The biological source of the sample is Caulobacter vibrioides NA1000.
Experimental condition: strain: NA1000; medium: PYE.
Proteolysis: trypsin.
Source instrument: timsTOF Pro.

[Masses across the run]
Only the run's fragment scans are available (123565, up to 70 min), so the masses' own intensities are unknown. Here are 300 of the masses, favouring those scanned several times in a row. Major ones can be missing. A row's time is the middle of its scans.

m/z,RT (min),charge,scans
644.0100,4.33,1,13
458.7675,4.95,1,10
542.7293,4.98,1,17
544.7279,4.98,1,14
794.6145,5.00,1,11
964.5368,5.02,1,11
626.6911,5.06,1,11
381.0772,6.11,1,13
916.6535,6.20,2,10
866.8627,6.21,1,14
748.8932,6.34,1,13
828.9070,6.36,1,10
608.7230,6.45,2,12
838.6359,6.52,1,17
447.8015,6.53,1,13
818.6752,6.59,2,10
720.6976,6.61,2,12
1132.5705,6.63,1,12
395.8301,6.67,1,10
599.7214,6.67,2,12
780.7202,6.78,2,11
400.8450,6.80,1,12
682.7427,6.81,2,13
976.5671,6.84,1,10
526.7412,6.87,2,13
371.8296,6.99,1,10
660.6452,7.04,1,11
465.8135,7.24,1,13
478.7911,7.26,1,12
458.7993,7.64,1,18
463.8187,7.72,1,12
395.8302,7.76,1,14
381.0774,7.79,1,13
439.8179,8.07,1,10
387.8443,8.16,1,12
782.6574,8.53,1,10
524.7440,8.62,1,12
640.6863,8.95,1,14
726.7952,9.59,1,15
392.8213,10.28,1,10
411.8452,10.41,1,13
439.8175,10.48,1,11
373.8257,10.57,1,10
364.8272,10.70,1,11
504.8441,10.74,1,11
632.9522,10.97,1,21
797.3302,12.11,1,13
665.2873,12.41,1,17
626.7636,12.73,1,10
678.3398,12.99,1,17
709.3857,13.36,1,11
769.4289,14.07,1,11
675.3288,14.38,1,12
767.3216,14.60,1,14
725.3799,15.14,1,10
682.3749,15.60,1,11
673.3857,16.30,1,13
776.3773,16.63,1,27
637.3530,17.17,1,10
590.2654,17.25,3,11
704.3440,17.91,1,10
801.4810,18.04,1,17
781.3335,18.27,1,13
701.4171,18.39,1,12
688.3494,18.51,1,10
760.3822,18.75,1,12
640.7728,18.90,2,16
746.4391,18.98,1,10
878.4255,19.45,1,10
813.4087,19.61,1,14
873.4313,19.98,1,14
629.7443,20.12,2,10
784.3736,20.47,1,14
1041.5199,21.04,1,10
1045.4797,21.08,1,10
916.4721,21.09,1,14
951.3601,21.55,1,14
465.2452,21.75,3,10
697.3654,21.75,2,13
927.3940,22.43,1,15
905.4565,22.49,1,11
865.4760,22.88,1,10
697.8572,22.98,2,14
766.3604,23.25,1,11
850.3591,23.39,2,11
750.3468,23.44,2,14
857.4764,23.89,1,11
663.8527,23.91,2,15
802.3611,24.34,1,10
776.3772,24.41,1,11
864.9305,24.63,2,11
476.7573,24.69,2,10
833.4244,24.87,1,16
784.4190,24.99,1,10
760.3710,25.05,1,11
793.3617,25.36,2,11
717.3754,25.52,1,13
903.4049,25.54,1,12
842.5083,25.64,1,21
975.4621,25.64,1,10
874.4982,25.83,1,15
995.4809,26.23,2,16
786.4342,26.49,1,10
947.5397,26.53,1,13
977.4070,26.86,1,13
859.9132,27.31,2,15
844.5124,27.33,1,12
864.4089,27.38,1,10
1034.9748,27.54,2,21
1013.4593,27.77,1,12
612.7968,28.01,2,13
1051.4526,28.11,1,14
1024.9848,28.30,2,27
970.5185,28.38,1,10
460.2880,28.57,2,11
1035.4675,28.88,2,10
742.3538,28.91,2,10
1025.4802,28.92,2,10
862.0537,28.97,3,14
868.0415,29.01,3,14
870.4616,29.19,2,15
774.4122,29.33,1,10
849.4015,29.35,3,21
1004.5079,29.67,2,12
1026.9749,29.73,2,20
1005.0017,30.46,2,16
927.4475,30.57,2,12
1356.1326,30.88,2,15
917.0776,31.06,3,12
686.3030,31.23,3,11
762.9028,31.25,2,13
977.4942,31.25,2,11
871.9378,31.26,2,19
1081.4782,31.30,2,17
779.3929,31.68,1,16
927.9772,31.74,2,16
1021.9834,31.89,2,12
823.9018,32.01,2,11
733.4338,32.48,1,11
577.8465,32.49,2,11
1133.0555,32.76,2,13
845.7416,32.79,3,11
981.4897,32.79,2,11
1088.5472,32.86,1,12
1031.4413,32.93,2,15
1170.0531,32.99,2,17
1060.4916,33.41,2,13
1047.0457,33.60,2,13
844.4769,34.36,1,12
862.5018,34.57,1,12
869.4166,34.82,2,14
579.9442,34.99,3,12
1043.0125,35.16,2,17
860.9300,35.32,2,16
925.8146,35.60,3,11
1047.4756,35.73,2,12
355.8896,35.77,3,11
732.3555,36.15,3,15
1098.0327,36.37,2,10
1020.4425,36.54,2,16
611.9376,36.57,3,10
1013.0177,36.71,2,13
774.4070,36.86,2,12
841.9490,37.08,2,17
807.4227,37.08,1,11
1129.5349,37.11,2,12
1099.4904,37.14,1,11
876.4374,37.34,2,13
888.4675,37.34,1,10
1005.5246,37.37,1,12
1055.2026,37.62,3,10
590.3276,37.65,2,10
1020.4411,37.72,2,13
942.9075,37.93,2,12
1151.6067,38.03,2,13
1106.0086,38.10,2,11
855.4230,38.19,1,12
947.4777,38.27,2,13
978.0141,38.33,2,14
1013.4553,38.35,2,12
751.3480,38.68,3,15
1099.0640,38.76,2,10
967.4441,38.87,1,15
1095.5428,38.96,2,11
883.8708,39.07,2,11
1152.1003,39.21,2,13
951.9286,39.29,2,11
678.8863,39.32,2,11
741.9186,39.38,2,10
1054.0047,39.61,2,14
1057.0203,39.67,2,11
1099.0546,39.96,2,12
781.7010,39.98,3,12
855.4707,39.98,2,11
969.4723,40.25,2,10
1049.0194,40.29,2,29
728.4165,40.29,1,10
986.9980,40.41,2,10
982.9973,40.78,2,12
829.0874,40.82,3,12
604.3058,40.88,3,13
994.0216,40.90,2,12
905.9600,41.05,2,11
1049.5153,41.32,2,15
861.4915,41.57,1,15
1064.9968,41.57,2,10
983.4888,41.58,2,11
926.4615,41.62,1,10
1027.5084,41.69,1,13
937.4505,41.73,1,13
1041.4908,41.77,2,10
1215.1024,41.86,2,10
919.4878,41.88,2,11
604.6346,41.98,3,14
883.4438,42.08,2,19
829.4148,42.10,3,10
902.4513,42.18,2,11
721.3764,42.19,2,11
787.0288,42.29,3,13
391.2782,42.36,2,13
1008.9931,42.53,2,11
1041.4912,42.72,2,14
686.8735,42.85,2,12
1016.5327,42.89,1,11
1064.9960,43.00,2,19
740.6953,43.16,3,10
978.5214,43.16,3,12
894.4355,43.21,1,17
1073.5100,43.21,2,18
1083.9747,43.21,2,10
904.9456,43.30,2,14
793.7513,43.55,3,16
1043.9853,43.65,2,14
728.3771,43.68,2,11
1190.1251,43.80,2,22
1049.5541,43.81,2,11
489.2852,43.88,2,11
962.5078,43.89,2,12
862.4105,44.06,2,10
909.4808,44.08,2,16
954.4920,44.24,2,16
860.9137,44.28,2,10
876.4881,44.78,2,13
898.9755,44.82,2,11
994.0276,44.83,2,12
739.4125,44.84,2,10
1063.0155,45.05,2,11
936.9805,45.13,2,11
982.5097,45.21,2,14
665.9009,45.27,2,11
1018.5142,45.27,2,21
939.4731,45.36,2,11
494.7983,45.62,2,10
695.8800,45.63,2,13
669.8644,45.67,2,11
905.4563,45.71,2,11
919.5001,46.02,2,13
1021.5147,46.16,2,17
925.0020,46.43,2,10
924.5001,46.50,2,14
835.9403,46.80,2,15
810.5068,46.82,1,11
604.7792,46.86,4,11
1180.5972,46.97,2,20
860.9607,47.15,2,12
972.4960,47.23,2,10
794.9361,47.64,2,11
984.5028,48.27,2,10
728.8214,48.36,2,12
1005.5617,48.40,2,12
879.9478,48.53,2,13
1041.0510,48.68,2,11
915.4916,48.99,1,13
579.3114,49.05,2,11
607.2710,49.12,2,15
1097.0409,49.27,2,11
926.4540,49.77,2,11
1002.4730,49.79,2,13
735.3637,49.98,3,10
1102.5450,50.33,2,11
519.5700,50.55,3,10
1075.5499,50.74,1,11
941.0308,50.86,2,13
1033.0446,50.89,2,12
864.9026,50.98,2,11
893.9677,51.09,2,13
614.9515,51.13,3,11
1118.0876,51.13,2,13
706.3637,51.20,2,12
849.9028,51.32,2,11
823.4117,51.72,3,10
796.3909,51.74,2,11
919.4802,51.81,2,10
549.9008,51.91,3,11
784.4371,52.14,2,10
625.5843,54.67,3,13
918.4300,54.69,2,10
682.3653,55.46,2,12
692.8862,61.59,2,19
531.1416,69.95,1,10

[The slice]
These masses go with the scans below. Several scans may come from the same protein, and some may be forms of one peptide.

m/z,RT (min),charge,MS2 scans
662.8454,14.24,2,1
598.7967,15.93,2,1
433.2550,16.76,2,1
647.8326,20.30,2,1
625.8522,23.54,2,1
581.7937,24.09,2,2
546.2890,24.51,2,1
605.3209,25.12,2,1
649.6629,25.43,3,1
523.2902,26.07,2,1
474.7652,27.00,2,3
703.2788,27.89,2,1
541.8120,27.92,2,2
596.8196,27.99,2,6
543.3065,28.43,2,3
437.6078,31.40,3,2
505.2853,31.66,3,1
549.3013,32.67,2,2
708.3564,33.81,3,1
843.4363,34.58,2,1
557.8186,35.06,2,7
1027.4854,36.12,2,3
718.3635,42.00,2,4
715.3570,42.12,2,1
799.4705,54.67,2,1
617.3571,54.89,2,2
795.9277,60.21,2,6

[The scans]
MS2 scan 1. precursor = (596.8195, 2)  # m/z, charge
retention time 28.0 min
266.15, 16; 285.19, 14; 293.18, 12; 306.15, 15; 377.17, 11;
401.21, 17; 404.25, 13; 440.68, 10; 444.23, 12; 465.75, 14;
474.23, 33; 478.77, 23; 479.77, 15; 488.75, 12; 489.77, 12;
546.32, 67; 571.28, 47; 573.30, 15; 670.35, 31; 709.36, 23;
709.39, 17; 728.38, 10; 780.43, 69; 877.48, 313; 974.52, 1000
Best match: FAPPAYAAVGTK
Match probability: 0.99
Alternatives: nothing close
Interpreted peaks: [(974.52, "y10"), (877.48, "y9"), (780.43, "y8"), (546.32, "y6"), (474.23, "int. PAYAA"), (709.39, "y7"), (306.15, "int. AYA"), (573.30, "int. PAYAAV"), (404.25, "y4")]

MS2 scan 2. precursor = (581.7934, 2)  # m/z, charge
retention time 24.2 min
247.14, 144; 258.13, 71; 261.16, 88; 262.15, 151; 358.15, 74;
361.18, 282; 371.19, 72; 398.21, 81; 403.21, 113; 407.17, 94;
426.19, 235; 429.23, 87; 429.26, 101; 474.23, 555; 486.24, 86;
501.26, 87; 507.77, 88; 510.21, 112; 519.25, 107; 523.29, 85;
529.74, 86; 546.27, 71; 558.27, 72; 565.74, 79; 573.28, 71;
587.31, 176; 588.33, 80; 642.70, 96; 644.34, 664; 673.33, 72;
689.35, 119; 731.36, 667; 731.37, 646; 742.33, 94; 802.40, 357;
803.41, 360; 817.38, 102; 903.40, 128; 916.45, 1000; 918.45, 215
Best match: FVNASGLPDSR
Match probability: 0.99
Alternatives: nothing close
Interpreted peaks: [(916.45, "y9"), (644.34, "y6"), (731.37, "y7"), (474.23, "y4"), (803.41, "y8+i"), (802.40, "y8"), (361.18, "b3"), (587.31, "y5"), (262.15, "y2"), (247.14, "b2"), (689.35, "b7"), (519.25, "b5"), (558.27, "b6-H2O"), (573.28, "prec-NH3^2")]

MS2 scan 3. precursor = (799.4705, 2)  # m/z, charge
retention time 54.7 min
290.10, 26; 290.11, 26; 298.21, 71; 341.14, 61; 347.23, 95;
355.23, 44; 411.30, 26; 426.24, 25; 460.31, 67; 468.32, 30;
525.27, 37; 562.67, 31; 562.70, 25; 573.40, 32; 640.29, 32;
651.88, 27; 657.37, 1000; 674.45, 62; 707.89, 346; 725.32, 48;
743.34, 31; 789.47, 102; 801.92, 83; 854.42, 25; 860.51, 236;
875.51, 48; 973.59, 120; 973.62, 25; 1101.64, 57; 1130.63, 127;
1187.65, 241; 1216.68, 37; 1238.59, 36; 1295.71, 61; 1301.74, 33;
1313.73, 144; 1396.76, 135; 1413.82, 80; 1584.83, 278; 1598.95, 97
Best match: LAILGPGTGFGVAGLVR
Match probability: 0.90
Alternatives: nothing close
Interpreted peaks: [(1187.65, "y13"), (1130.63, "y12"), (1413.82, "y15"), (298.21, "b3"), (875.51, "y9"), (468.32, "b5"), (411.30, "b4")]

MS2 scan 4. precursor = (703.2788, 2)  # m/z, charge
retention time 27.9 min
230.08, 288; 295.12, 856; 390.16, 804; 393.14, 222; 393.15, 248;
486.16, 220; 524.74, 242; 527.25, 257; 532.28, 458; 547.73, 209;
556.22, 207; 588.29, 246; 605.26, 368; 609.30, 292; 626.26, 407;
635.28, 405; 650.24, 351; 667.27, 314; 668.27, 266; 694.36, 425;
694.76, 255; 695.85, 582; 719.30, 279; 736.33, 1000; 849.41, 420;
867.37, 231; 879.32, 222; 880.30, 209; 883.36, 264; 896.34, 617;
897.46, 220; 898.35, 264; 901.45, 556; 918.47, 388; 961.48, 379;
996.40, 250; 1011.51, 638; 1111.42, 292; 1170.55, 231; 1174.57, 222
Best match: SQPYENYNDFE
Match probability: 0.75
Alternatives: nothing close
Interpreted peaks: [(295.12, "y2"), (605.26, "b5"), (1111.42, "b9"), (719.30, "b6"), (694.76, "prec-NH3^2"), (996.40, "b8")]

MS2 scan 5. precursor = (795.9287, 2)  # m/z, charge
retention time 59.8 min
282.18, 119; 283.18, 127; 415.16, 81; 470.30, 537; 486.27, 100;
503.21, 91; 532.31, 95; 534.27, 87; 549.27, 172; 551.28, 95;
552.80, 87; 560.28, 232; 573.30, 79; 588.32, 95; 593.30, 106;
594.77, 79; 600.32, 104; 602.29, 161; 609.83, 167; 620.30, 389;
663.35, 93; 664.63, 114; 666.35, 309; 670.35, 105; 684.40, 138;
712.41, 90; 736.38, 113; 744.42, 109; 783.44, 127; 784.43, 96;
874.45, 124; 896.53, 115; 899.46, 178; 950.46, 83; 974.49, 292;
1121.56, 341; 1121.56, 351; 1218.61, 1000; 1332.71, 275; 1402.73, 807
Best match: VTSGGFAPSLGFPIAIG
Match probability: 0.90
Alternatives: nothing close
Interpreted peaks: [(1218.61, "b13"), (1402.73, "b15"), (470.30, "y5"), (620.30, "b7"), (1121.56, "b12"), (974.49, "b11"), (899.46, "b10-H2O"), (549.27, "b6"), (602.29, "b7-H2O"), (282.18, "int. PIA")]

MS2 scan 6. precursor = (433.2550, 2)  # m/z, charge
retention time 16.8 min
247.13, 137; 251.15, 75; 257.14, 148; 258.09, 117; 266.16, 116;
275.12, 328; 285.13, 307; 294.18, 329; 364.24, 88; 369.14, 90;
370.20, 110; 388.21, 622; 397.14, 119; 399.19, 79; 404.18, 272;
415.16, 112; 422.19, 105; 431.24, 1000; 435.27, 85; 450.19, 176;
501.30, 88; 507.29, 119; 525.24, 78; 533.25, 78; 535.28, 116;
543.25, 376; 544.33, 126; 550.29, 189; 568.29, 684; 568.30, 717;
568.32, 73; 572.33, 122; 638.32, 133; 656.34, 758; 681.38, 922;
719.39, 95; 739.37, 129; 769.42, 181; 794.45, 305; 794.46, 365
Best match: ALIHHFK
Match probability: 0.99
Alternatives: nothing close
Interpreted peaks: [(431.24, "y3"), (681.38, "y5"), (568.30, "y4"), (388.21, "int. IHH"), (794.46, "y6"), (294.18, "y2"), (550.29, "y4-H2O"), (544.33, "a5"), (572.33, "b5"), (535.28, "int. IHHF"), (422.19, "int. HHF"), (719.39, "b6"), (364.24, "int. LIH"), (435.27, "b4")]

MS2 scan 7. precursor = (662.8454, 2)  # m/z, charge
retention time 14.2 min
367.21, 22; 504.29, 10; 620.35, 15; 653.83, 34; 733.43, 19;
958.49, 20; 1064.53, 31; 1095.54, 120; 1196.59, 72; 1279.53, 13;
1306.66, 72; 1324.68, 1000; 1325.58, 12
Best match: KTHGPVLSEDNK
Match probability: 0.99
Alternatives: nothing close
Interpreted peaks: [(1324.68, "prec"), (1095.54, "y10"), (1196.59, "y11"), (653.83, "prec-H2O^2"), (1064.53, "b10"), (367.21, "b3"), (958.49, "y9"), (733.43, "b7"), (620.35, "b6")]

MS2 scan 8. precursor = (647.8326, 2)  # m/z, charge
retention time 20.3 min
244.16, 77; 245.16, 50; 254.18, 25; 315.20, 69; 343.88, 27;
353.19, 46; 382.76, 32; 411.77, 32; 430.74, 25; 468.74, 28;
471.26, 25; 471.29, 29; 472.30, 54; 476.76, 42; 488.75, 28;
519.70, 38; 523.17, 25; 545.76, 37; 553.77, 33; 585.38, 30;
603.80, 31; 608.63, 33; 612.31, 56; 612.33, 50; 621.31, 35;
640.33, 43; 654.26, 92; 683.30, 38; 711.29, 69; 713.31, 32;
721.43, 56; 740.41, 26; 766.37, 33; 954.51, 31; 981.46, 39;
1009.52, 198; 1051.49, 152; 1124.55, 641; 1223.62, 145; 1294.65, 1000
Best match: AVN[Deamidated]GC[Carbamidomethyl]AHLGVAPK
Match probability: 0.99
Alternatives: nothing close
Interpreted peaks: [(1294.65, "prec"), (1124.55, "y11"), (1009.52, "y10"), (1051.49, "b11"), (1223.62, "y12"), (244.16, "y2"), (315.20, "y3"), (711.29, "b7"), (721.43, "y7"), (612.31, "y12^2"), (476.76, "y9^2"), (603.80, "y12-NH3^2"), (471.29, "y5")]

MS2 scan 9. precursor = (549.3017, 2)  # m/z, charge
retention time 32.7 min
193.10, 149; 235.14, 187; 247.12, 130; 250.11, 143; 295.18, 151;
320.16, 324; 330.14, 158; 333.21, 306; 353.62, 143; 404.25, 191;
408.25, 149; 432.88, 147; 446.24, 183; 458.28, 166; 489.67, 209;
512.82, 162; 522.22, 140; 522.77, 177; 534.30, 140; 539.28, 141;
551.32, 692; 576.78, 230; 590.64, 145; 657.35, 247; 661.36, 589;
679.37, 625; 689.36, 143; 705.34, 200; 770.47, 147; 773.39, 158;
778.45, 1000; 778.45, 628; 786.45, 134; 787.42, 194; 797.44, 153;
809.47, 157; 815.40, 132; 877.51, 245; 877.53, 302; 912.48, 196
Best match: GYVVQFAVSK
Match probability: 0.99
Alternatives: nothing close
Interpreted peaks: [(778.45, "y7"), (551.32, "y5"), (679.37, "y6"), (661.36, "y6-H2O"), (320.16, "b3"), (333.21, "y3"), (877.51, "y8"), (404.25, "y4"), (446.24, "int. VQFA"), (534.30, "y5-NH3")]

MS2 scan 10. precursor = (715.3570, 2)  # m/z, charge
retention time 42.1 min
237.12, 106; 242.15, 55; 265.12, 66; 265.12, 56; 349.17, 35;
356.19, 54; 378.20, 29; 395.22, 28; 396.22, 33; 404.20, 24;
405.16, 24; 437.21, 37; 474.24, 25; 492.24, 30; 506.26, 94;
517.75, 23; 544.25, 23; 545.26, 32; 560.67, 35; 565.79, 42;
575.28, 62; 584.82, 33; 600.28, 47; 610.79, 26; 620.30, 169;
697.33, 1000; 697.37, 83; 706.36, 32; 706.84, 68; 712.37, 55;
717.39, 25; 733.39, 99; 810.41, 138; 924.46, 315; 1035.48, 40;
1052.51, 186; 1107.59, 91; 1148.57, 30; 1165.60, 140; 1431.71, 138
Best match: TYLQNIPYFDR
Match probability: 0.99
Alternatives: nothing close
Interpreted peaks: [(697.33, "y5"), (924.46, "y7"), (1052.51, "y8"), (620.30, "b5"), (1165.60, "y9"), (810.41, "y6"), (237.12, "a2"), (733.39, "b6"), (506.26, "b4"), (706.84, "prec-NH3^2"), (265.12, "b2"), (242.15, "int. LQ"), (356.19, "int. LQN"), (600.28, "y4"), (1035.48, "y8-NH3"), (437.21, "y3"), (349.17, "y5^2"), (706.36, "prec-H2O^2"), (1148.57, "y9-NH3"), (378.20, "b3")]

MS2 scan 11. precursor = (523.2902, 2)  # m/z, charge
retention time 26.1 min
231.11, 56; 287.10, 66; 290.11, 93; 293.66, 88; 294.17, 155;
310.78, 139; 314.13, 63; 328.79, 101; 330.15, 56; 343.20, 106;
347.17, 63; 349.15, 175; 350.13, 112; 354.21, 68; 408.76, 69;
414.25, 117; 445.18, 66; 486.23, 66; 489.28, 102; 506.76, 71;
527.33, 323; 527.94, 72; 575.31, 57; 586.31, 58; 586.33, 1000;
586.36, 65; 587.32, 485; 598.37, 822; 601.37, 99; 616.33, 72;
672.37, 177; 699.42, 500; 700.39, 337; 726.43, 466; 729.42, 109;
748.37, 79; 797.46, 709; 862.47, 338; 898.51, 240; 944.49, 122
Best match: FTAQALAAPR
Match probability: 0.99
Alternatives: nothing close
Interpreted peaks: [(598.37, "y6"), (797.46, "y8"), (726.43, "y7"), (527.33, "y5"), (898.51, "y9"), (414.25, "y4"), (343.20, "y3"), (231.11, "b2-H2O")]

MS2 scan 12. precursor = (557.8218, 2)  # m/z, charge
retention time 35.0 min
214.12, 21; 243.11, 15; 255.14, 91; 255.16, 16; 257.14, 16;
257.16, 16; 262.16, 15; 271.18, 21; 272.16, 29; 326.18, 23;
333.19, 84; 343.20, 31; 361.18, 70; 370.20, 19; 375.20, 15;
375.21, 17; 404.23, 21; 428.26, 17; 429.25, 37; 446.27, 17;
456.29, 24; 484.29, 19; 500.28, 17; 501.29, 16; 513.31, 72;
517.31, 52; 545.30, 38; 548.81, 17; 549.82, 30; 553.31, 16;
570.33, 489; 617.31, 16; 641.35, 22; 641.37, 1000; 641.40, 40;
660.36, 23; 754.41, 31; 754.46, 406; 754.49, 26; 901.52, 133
Best match: GGVFIAGGIAPR
Match probability: 0.99
Alternatives: nothing close
Interpreted peaks: [(641.37, "y7"), (570.33, "y6"), (754.46, "y8"), (901.52, "y9"), (255.14, "y2-NH3"), (333.19, "a4"), (513.31, "y5"), (361.18, "b4"), (517.31, "a6"), (545.30, "b6"), (343.20, "y3"), (456.29, "y4"), (326.18, "y3-NH3"), (214.12, "b3"), (548.81, "prec-H2O^2")]

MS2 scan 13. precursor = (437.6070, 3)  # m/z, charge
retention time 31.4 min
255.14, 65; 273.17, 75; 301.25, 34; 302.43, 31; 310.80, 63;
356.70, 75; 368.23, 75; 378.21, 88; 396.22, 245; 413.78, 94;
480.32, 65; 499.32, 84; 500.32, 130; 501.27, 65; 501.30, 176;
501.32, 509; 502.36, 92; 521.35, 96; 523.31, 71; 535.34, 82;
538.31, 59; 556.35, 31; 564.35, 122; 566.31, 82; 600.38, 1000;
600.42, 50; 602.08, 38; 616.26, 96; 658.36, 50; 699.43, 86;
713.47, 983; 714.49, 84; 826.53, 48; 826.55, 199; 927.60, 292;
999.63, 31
Best match: AIGAATLLVTKPR
Match probability: 0.99
Alternatives: nothing close
Interpreted peaks: [(600.38, "y5"), (713.47, "y6"), (501.32, "y4"), (927.60, "y8"), (826.55, "y7"), (413.78, "y7^2"), (535.34, "y10^2"), (255.14, "y2-NH3")]

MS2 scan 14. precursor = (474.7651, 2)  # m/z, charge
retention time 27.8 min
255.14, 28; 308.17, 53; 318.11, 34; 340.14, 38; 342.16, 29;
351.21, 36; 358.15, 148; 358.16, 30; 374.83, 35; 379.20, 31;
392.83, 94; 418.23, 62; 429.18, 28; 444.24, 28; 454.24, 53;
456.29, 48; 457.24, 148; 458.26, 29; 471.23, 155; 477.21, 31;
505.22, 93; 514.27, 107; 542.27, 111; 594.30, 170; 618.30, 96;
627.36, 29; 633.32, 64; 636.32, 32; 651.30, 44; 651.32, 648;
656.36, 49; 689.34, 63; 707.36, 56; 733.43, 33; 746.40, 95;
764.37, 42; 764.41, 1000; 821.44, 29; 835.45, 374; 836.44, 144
Best match: LAIGHYFK
Match probability: 0.99
Alternatives: nothing close
Interpreted peaks: [(764.41, "y6"), (651.32, "y5"), (835.45, "y7"), (594.30, "y4"), (471.23, "int. IGHY"), (358.15, "int. GHY"), (457.24, "y3"), (505.22, "int. GHYF"), (418.23, "y7^2"), (308.17, "int. IGH")]

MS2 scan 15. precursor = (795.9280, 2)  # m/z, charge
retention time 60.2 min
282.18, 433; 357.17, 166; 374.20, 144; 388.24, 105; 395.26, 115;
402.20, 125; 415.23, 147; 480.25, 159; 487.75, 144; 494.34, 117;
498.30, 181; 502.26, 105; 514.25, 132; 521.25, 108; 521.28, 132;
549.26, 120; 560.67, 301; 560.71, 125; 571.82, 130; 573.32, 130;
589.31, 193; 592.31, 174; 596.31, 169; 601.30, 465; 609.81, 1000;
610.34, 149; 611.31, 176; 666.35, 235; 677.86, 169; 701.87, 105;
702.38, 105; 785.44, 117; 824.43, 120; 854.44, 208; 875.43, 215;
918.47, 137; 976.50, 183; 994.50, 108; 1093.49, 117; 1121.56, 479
Best match: VTSGGFAPSLGFPIAIG
Match probability: 0.60
Alternatives: nothing close
Interpreted peaks: [(1121.56, "b12"), (402.20, "b5"), (549.26, "b6")]

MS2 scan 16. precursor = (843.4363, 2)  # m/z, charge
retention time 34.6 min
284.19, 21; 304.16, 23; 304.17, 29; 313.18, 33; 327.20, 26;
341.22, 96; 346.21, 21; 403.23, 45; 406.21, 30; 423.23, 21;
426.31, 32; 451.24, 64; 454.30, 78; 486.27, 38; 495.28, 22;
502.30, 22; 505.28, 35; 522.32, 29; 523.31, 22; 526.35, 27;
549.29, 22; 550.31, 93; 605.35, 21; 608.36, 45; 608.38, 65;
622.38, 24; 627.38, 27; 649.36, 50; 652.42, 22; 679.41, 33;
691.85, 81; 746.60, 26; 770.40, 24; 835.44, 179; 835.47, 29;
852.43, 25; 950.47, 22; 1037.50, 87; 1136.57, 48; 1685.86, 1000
Best match: FGVFVVSDGTNKPYR
Match probability: 0.90
Alternatives: nothing close
Interpreted peaks: [(1685.86, "prec"), (835.44, "y7"), (550.31, "b5"), (1037.50, "y9"), (691.85, "y12^2"), (451.24, "b4"), (649.36, "b6"), (1136.57, "y10"), (950.47, "y8"), (346.21, "int. VFV")]

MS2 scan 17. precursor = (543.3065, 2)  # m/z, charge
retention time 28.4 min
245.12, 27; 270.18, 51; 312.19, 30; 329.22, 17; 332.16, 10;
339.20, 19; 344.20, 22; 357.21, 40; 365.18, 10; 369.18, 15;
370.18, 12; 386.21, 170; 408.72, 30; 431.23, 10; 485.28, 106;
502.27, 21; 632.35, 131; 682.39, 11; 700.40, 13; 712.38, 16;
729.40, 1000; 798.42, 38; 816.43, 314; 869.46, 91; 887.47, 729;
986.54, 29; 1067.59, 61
Best match: VVASPFVPNR
Match probability: 0.99
Alternatives: nothing close
Interpreted peaks: [(729.40, "y6"), (887.47, "y8"), (816.43, "y7"), (386.21, "y3"), (632.35, "y5"), (485.28, "y4"), (869.46, "y8-H2O"), (270.18, "b3"), (357.21, "b4"), (798.42, "y7-H2O"), (408.72, "y7^2"), (986.54, "y9"), (344.20, "int. PFV"), (339.20, "b4-H2O"), (329.22, "a4"), (712.38, "y6-NH3"), (369.18, "y3-NH3"), (700.40, "b7"), (682.39, "b7-H2O"), (431.23, "int. SPFV"), (332.16, "int. SPF")]

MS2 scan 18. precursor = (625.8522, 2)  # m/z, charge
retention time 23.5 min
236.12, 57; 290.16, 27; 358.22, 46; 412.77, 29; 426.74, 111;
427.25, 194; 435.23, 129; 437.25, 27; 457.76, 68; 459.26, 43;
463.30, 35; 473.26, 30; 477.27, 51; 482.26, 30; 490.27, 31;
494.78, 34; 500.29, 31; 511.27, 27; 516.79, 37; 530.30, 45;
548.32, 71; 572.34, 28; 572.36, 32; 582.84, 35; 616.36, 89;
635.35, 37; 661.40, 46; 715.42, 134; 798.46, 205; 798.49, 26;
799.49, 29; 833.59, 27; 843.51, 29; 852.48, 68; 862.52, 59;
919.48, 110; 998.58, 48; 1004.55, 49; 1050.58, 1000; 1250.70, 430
Best match: SIPTHVILHPH
Match probability: 0.99
Alternatives: nothing close
Interpreted peaks: [(1050.58, "y9"), (1250.70, "prec"), (715.42, "y6"), (435.23, "int. PTHV"), (616.36, "y5"), (548.32, "b10^2"), (852.48, "y7"), (477.27, "y8^2"), (998.58, "b9"), (661.40, "int. PTHVIL"), (358.22, "y6^2"), (516.79, "y9-H2O^2"), (635.35, "b6"), (843.51, "b8-H2O")]

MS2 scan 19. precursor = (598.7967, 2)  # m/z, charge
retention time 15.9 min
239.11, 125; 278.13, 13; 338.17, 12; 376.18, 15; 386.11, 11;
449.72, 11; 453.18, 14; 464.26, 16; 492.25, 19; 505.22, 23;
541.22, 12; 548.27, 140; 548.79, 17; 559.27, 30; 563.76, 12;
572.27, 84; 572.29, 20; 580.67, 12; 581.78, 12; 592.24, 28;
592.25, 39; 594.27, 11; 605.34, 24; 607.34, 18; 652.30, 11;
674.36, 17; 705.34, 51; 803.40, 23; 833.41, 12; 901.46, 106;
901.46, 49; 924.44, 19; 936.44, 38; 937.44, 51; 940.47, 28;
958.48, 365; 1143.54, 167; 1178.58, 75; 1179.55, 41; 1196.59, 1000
Relative to scan 7, this peptide measures about 128.10 Da lighter. Shared peaks include scan 7's y9. Moved by the same mass: that scan's b3 to 239.11 (b2 here), b6 to 492.25 (b5 here), b7 to 605.34 (b6 here), b10 to 936.44 (b9 here).
Best match: THGPVLSEDNK
Match probability: 0.99
Alternatives: nothing close
Interpreted peaks: [(1196.59, "prec"), (958.48, "y9"), (548.27, "y10^2"), (239.11, "b2"), (705.34, "y6"), (901.46, "y8"), (592.25, "y5"), (936.44, "b9"), (940.47, "y9-H2O"), (605.34, "b6"), (505.22, "y4"), (803.40, "b8-H2O"), (492.25, "b5"), (674.36, "b7-H2O"), (376.18, "y3"), (278.13, "b3-H2O")]

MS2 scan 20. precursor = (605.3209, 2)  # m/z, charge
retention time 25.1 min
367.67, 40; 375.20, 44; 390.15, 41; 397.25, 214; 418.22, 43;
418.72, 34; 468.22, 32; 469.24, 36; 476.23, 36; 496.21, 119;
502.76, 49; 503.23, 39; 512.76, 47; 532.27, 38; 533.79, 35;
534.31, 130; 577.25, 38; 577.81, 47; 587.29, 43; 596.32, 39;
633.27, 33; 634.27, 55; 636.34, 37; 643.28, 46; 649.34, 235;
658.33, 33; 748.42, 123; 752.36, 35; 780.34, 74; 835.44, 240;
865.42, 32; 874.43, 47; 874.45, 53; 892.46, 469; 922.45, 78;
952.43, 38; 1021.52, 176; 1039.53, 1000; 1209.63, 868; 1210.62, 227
Best match: GLFGSVDHHLK
Match probability: 0.99
Alternatives: nothing close
Interpreted peaks: [(1039.53, "y9"), (1209.63, "prec"), (892.46, "y8"), (835.44, "y7"), (649.34, "y5"), (397.25, "y3"), (1021.52, "y9-H2O"), (534.31, "y4"), (748.42, "y6"), (874.45, "y8-H2O"), (390.15, "int. DHH"), (503.23, "int. DHHL"), (596.32, "prec-H2O^2"), (532.27, "b10^2")]

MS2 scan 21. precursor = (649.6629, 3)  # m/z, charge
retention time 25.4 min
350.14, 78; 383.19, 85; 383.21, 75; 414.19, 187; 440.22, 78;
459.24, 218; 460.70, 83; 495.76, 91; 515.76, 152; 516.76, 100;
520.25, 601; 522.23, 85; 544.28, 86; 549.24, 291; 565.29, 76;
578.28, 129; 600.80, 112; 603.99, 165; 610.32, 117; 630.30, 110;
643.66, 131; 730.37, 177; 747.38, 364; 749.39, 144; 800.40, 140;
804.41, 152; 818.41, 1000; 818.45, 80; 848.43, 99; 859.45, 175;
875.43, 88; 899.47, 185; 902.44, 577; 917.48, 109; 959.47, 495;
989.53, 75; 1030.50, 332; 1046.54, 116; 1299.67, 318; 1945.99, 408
Best match: HPDQAVVAVAGPIDHGQVH
Match probability: 0.99
Alternatives: nothing close
Interpreted peaks: [(818.41, "b8"), (520.25, "int. PIDHG"), (902.44, "y8"), (959.47, "y9"), (747.38, "b7"), (1030.50, "y10"), (1299.67, "y13"), (549.24, "b5"), (459.24, "b9^2"), (414.19, "int. DQAV"), (899.47, "b9-H2O"), (515.76, "y10^2"), (800.40, "b8-H2O"), (643.66, "prec-H2O^3"), (610.32, "int. PDQAVV"), (600.80, "y12^2"), (630.30, "b6-H2O"), (917.48, "b9"), (848.43, "y17-NH3^2"), (383.19, "int. GPID"), (350.14, "b3"), (440.22, "y4"), (565.29, "y11^2")]

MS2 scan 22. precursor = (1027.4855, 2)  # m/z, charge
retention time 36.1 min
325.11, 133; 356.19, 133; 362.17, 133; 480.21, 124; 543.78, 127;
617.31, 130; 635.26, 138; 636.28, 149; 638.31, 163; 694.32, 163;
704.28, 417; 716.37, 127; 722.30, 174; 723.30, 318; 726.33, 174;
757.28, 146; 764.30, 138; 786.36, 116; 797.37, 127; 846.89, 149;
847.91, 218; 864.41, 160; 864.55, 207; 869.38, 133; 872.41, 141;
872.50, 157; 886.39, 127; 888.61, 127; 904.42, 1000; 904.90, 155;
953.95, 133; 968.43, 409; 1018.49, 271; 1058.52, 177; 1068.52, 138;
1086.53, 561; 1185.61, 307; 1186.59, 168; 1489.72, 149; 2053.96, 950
Best match: KSASPNGTETLVSTDGFDVE
Match probability: 0.85
Alternatives: nothing close
Interpreted peaks: [(904.42, "b18^2"), (2053.96, "prec"), (1086.53, "b11"), (968.43, "y9"), (1185.61, "b12"), (1018.49, "prec-H2O^2"), (846.89, "b17^2"), (872.41, "b9"), (764.30, "y7-H2O"), (1068.52, "b11-H2O"), (356.19, "b4-H2O"), (953.95, "b19^2"), (543.78, "b11^2")]

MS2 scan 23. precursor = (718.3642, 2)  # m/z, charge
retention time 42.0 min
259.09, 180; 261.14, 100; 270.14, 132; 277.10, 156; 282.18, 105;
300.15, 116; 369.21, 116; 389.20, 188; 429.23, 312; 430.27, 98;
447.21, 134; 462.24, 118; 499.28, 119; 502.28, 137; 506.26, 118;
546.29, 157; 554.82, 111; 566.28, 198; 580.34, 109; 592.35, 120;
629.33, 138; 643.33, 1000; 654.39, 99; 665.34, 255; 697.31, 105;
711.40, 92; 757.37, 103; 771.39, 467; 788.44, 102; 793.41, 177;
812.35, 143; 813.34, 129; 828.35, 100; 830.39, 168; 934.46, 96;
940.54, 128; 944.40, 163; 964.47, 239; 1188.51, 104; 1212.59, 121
Best match: TSVTLYQPVGLEE
Match probability: 0.99
Alternatives: nothing close
Interpreted peaks: [(643.33, "y6"), (771.39, "y7"), (665.34, "b6"), (389.20, "b4"), (259.09, "y2-H2O"), (793.41, "b7"), (277.10, "y2"), (502.28, "b5"), (447.21, "y4"), (270.14, "b3-H2O"), (506.26, "int. TLYQ"), (300.15, "int. GLE"), (934.46, "y8")]

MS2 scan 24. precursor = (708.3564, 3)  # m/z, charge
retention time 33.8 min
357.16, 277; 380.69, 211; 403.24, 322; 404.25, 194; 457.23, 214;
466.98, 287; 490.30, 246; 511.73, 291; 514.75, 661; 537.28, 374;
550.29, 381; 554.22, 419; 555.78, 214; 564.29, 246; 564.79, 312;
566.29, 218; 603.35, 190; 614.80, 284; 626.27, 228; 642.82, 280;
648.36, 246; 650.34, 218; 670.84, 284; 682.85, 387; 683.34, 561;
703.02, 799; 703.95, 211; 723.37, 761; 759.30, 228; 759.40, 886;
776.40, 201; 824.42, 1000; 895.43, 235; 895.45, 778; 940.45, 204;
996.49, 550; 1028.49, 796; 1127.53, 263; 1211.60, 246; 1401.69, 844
Best match: VFRPMQPGDVTATYANIDK
Match probability: 0.90
Alternatives: nothing close
Interpreted peaks: [(824.42, "y7"), (759.40, "b6"), (1028.49, "b9"), (895.45, "y8"), (723.37, "y6"), (514.75, "b9^2"), (683.34, "y13^2+i"), (996.49, "y9"), (682.85, "y13^2"), (403.24, "b3"), (564.79, "b10^2+i"), (357.16, "int. PMQ"), (564.29, "b10^2"), (1211.60, "b11-NH3"), (650.34, "b12^2"), (457.23, "b8^2"), (555.78, "b10-NH3^2")]

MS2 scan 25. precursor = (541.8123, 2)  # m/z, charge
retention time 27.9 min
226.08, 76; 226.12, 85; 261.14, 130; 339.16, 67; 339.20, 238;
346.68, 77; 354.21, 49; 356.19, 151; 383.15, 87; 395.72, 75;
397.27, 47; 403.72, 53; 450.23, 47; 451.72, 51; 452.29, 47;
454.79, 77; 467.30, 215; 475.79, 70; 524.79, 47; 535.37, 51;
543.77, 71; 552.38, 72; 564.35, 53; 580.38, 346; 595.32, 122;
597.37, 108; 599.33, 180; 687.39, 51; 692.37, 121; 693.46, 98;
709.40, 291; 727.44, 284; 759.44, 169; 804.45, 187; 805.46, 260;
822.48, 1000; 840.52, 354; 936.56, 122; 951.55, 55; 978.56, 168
Best match: not identified

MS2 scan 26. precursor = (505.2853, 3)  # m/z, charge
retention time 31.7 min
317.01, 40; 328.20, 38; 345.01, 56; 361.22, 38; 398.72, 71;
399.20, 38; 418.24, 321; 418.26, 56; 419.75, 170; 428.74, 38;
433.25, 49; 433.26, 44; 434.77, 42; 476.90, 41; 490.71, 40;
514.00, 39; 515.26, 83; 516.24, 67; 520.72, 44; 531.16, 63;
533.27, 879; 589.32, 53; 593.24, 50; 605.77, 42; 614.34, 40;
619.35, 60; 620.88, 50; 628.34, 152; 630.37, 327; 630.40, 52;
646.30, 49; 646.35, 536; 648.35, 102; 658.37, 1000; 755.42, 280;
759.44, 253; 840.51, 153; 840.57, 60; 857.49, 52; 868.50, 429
Best match: YIRPGAPLLDGSVR
Match probability: 0.99
Alternatives: nothing close
Interpreted peaks: [(658.37, "b6"), (533.27, "y5"), (646.35, "y6"), (868.50, "b8"), (630.37, "a6"), (418.24, "y4"), (755.42, "b7"), (759.44, "y7"), (628.34, "y6-H2O"), (515.26, "y5-H2O"), (516.24, "y5-NH3"), (619.35, "y12^2"), (433.25, "b3"), (361.22, "y3"), (428.74, "y8^2")]

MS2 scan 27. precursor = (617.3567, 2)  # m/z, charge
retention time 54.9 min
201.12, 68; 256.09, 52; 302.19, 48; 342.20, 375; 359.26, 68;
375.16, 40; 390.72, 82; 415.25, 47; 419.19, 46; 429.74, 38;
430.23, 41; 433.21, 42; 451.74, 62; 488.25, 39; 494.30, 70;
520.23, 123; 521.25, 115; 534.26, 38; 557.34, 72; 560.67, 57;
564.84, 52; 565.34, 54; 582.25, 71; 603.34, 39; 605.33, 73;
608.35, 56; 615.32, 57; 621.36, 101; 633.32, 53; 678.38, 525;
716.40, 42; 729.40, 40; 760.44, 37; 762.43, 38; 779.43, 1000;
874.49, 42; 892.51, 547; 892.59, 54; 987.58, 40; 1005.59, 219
Best match: DLLLTGFDVIK
Match probability: 0.99
Alternatives: nothing close
Interpreted peaks: [(779.43, "y7"), (892.51, "y8"), (678.38, "y6"), (342.20, "b3"), (1005.59, "y9"), (621.36, "y5"), (494.30, "y9-H2O^2"), (201.12, "a2"), (359.26, "y3"), (608.35, "prec-H2O^2"), (419.19, "int. GFDV"), (874.49, "y8-H2O"), (987.58, "y9-H2O")]

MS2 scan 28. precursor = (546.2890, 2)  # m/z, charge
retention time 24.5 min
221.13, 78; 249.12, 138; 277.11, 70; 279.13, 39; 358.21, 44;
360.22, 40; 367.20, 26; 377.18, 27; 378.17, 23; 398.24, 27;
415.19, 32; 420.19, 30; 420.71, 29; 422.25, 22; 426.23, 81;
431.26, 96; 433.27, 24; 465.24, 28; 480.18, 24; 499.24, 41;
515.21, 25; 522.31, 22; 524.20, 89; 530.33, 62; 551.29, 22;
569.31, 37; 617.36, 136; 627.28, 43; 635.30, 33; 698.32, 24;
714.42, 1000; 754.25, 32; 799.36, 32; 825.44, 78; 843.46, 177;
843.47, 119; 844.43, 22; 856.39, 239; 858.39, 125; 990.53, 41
Best match: TFEPSVAAAAK
Match probability: 0.99
Alternatives: nothing close
Interpreted peaks: [(714.42, "y8"), (843.46, "y9"), (249.12, "b2"), (617.36, "y7"), (431.26, "y5"), (221.13, "a2"), (825.44, "y9-H2O"), (530.33, "y6"), (990.53, "y10"), (360.22, "y4"), (378.17, "b3")]

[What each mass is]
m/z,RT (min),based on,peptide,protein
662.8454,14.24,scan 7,KTHGPVLSEDNK,nuoD
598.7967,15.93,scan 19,THGPVLSEDNK,nuoD
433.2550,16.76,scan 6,ALIHHFK,nuoD
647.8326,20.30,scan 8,AVN[Deamidated]GC[Carbamidomethyl]AHLGVAPK,Rrf2 family protein (A0A0H3C5A0)
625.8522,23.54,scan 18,SIPTHVILHPH,glk
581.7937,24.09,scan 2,FVNASGLPDSR,crbA
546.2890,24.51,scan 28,TFEPSVAAAAK,mannose-1-phosphate guanylyltransferase (A0A0H3CDV9)
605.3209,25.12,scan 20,GLFGSVDHHLK,"Acyl-CoA dehydrogenase, short-chain specific (A0A0H3C7X5)"
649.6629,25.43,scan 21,HPDQAVVAVAGPIDHGQVH,glk
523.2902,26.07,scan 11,FTAQALAAPR,glk
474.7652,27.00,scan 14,LAIGHYFK,"Acyl-CoA dehydrogenase, short-chain specific (A0A0H3C7X5)"
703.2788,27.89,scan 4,SQPYENYNDFE (uncertain),"nuoD, if the peptide is right"
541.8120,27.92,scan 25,unlabelled,-
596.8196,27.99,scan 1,FAPPAYAAVGTK,gcvT
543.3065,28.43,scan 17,VVASPFVPNR,gcvT
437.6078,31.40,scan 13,AIGAATLLVTKPR,mannose-1-phosphate guanylyltransferase (A0A0H3CDV9)
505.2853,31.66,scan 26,YIRPGAPLLDGSVR,mannose-1-phosphate guanylyltransferase (A0A0H3CDV9)
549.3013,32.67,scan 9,GYVVQFAVSK,ADP-ribosylglycohydrolase (A0A0H3C947)
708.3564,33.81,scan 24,VFRPMQPGDVTATYANIDK,UDP-N-acetylglucosamine 4-epimerase (A0A0H3CC61)
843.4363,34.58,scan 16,FGVFVVSDGTNKPYR,nuoD
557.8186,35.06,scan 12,GGVFIAGGIAPR,glk
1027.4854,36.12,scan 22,KSASPNGTETLVSTDGFDVE,mannose-1-phosphate guanylyltransferase (A0A0H3CDV9)
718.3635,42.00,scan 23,TSVTLYQPVGLEE,ADP-ribosylglycohydrolase (A0A0H3C947)
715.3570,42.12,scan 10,TYLQNIPYFDR,nuoD
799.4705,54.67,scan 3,LAILGPGTGFGVAGLVR,glk
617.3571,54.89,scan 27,DLLLTGFDVIK,crbA
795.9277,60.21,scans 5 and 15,VTSGGFAPSLGFPIAIG,gcvT

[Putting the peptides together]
- Scans 1, 5 and 17: 3 peptides of aminomethyltransferase (gcvT, A0A0H3CD57). These scans cover residues 319-347 and 361-370 of its 375 residues. Scan 15 may belong here too.
- Scans 2 and 27: 2 peptides of D-alanyl-D-alanine serine-type carboxypeptidase CrbA (crbA, A0A0H3C8K5). These scans cover residues 186-196 and 292-302 of its 451 residues.
- Scans 3, 11, 12, 18 and 21: 5 peptides of Glucokinase (glk, B8GXA8). These scans cover residues 63-81, 109-118, 138-154, 265-276 and 302-312 of its 331 residues.
- Scans 6, 7, 10, 16 and 19: 5 peptides of NADH-quinone oxidoreductase subunit D (nuoD, Q9A6X4). These scans cover residues 61-71, 286-297, 312-318 and 342-356 of its 398 residues. Scan 4 may belong here too.
- Scans 9 and 23: 2 peptides of ADP-ribosylglycohydrolase (CCNA_01939, A0A0H3C947). These scans cover residues 2-14 and 62-71 of its 129 residues.
- Scans 13, 22, 26 and 28: 4 peptides of mannose-1-phosphate guanylyltransferase (CCNA_03733, A0A0H3CDV9). These scans cover residues 156-169, 211-221, 358-377 and 424-436 of its 436 residues.
- Scans 14 and 20: 2 peptides of Acyl-CoA dehydrogenase, short-chain specific (CCNA_01369, A0A0H3C7X5). These scans cover residues 344-351 and 358-368 of its 379 residues.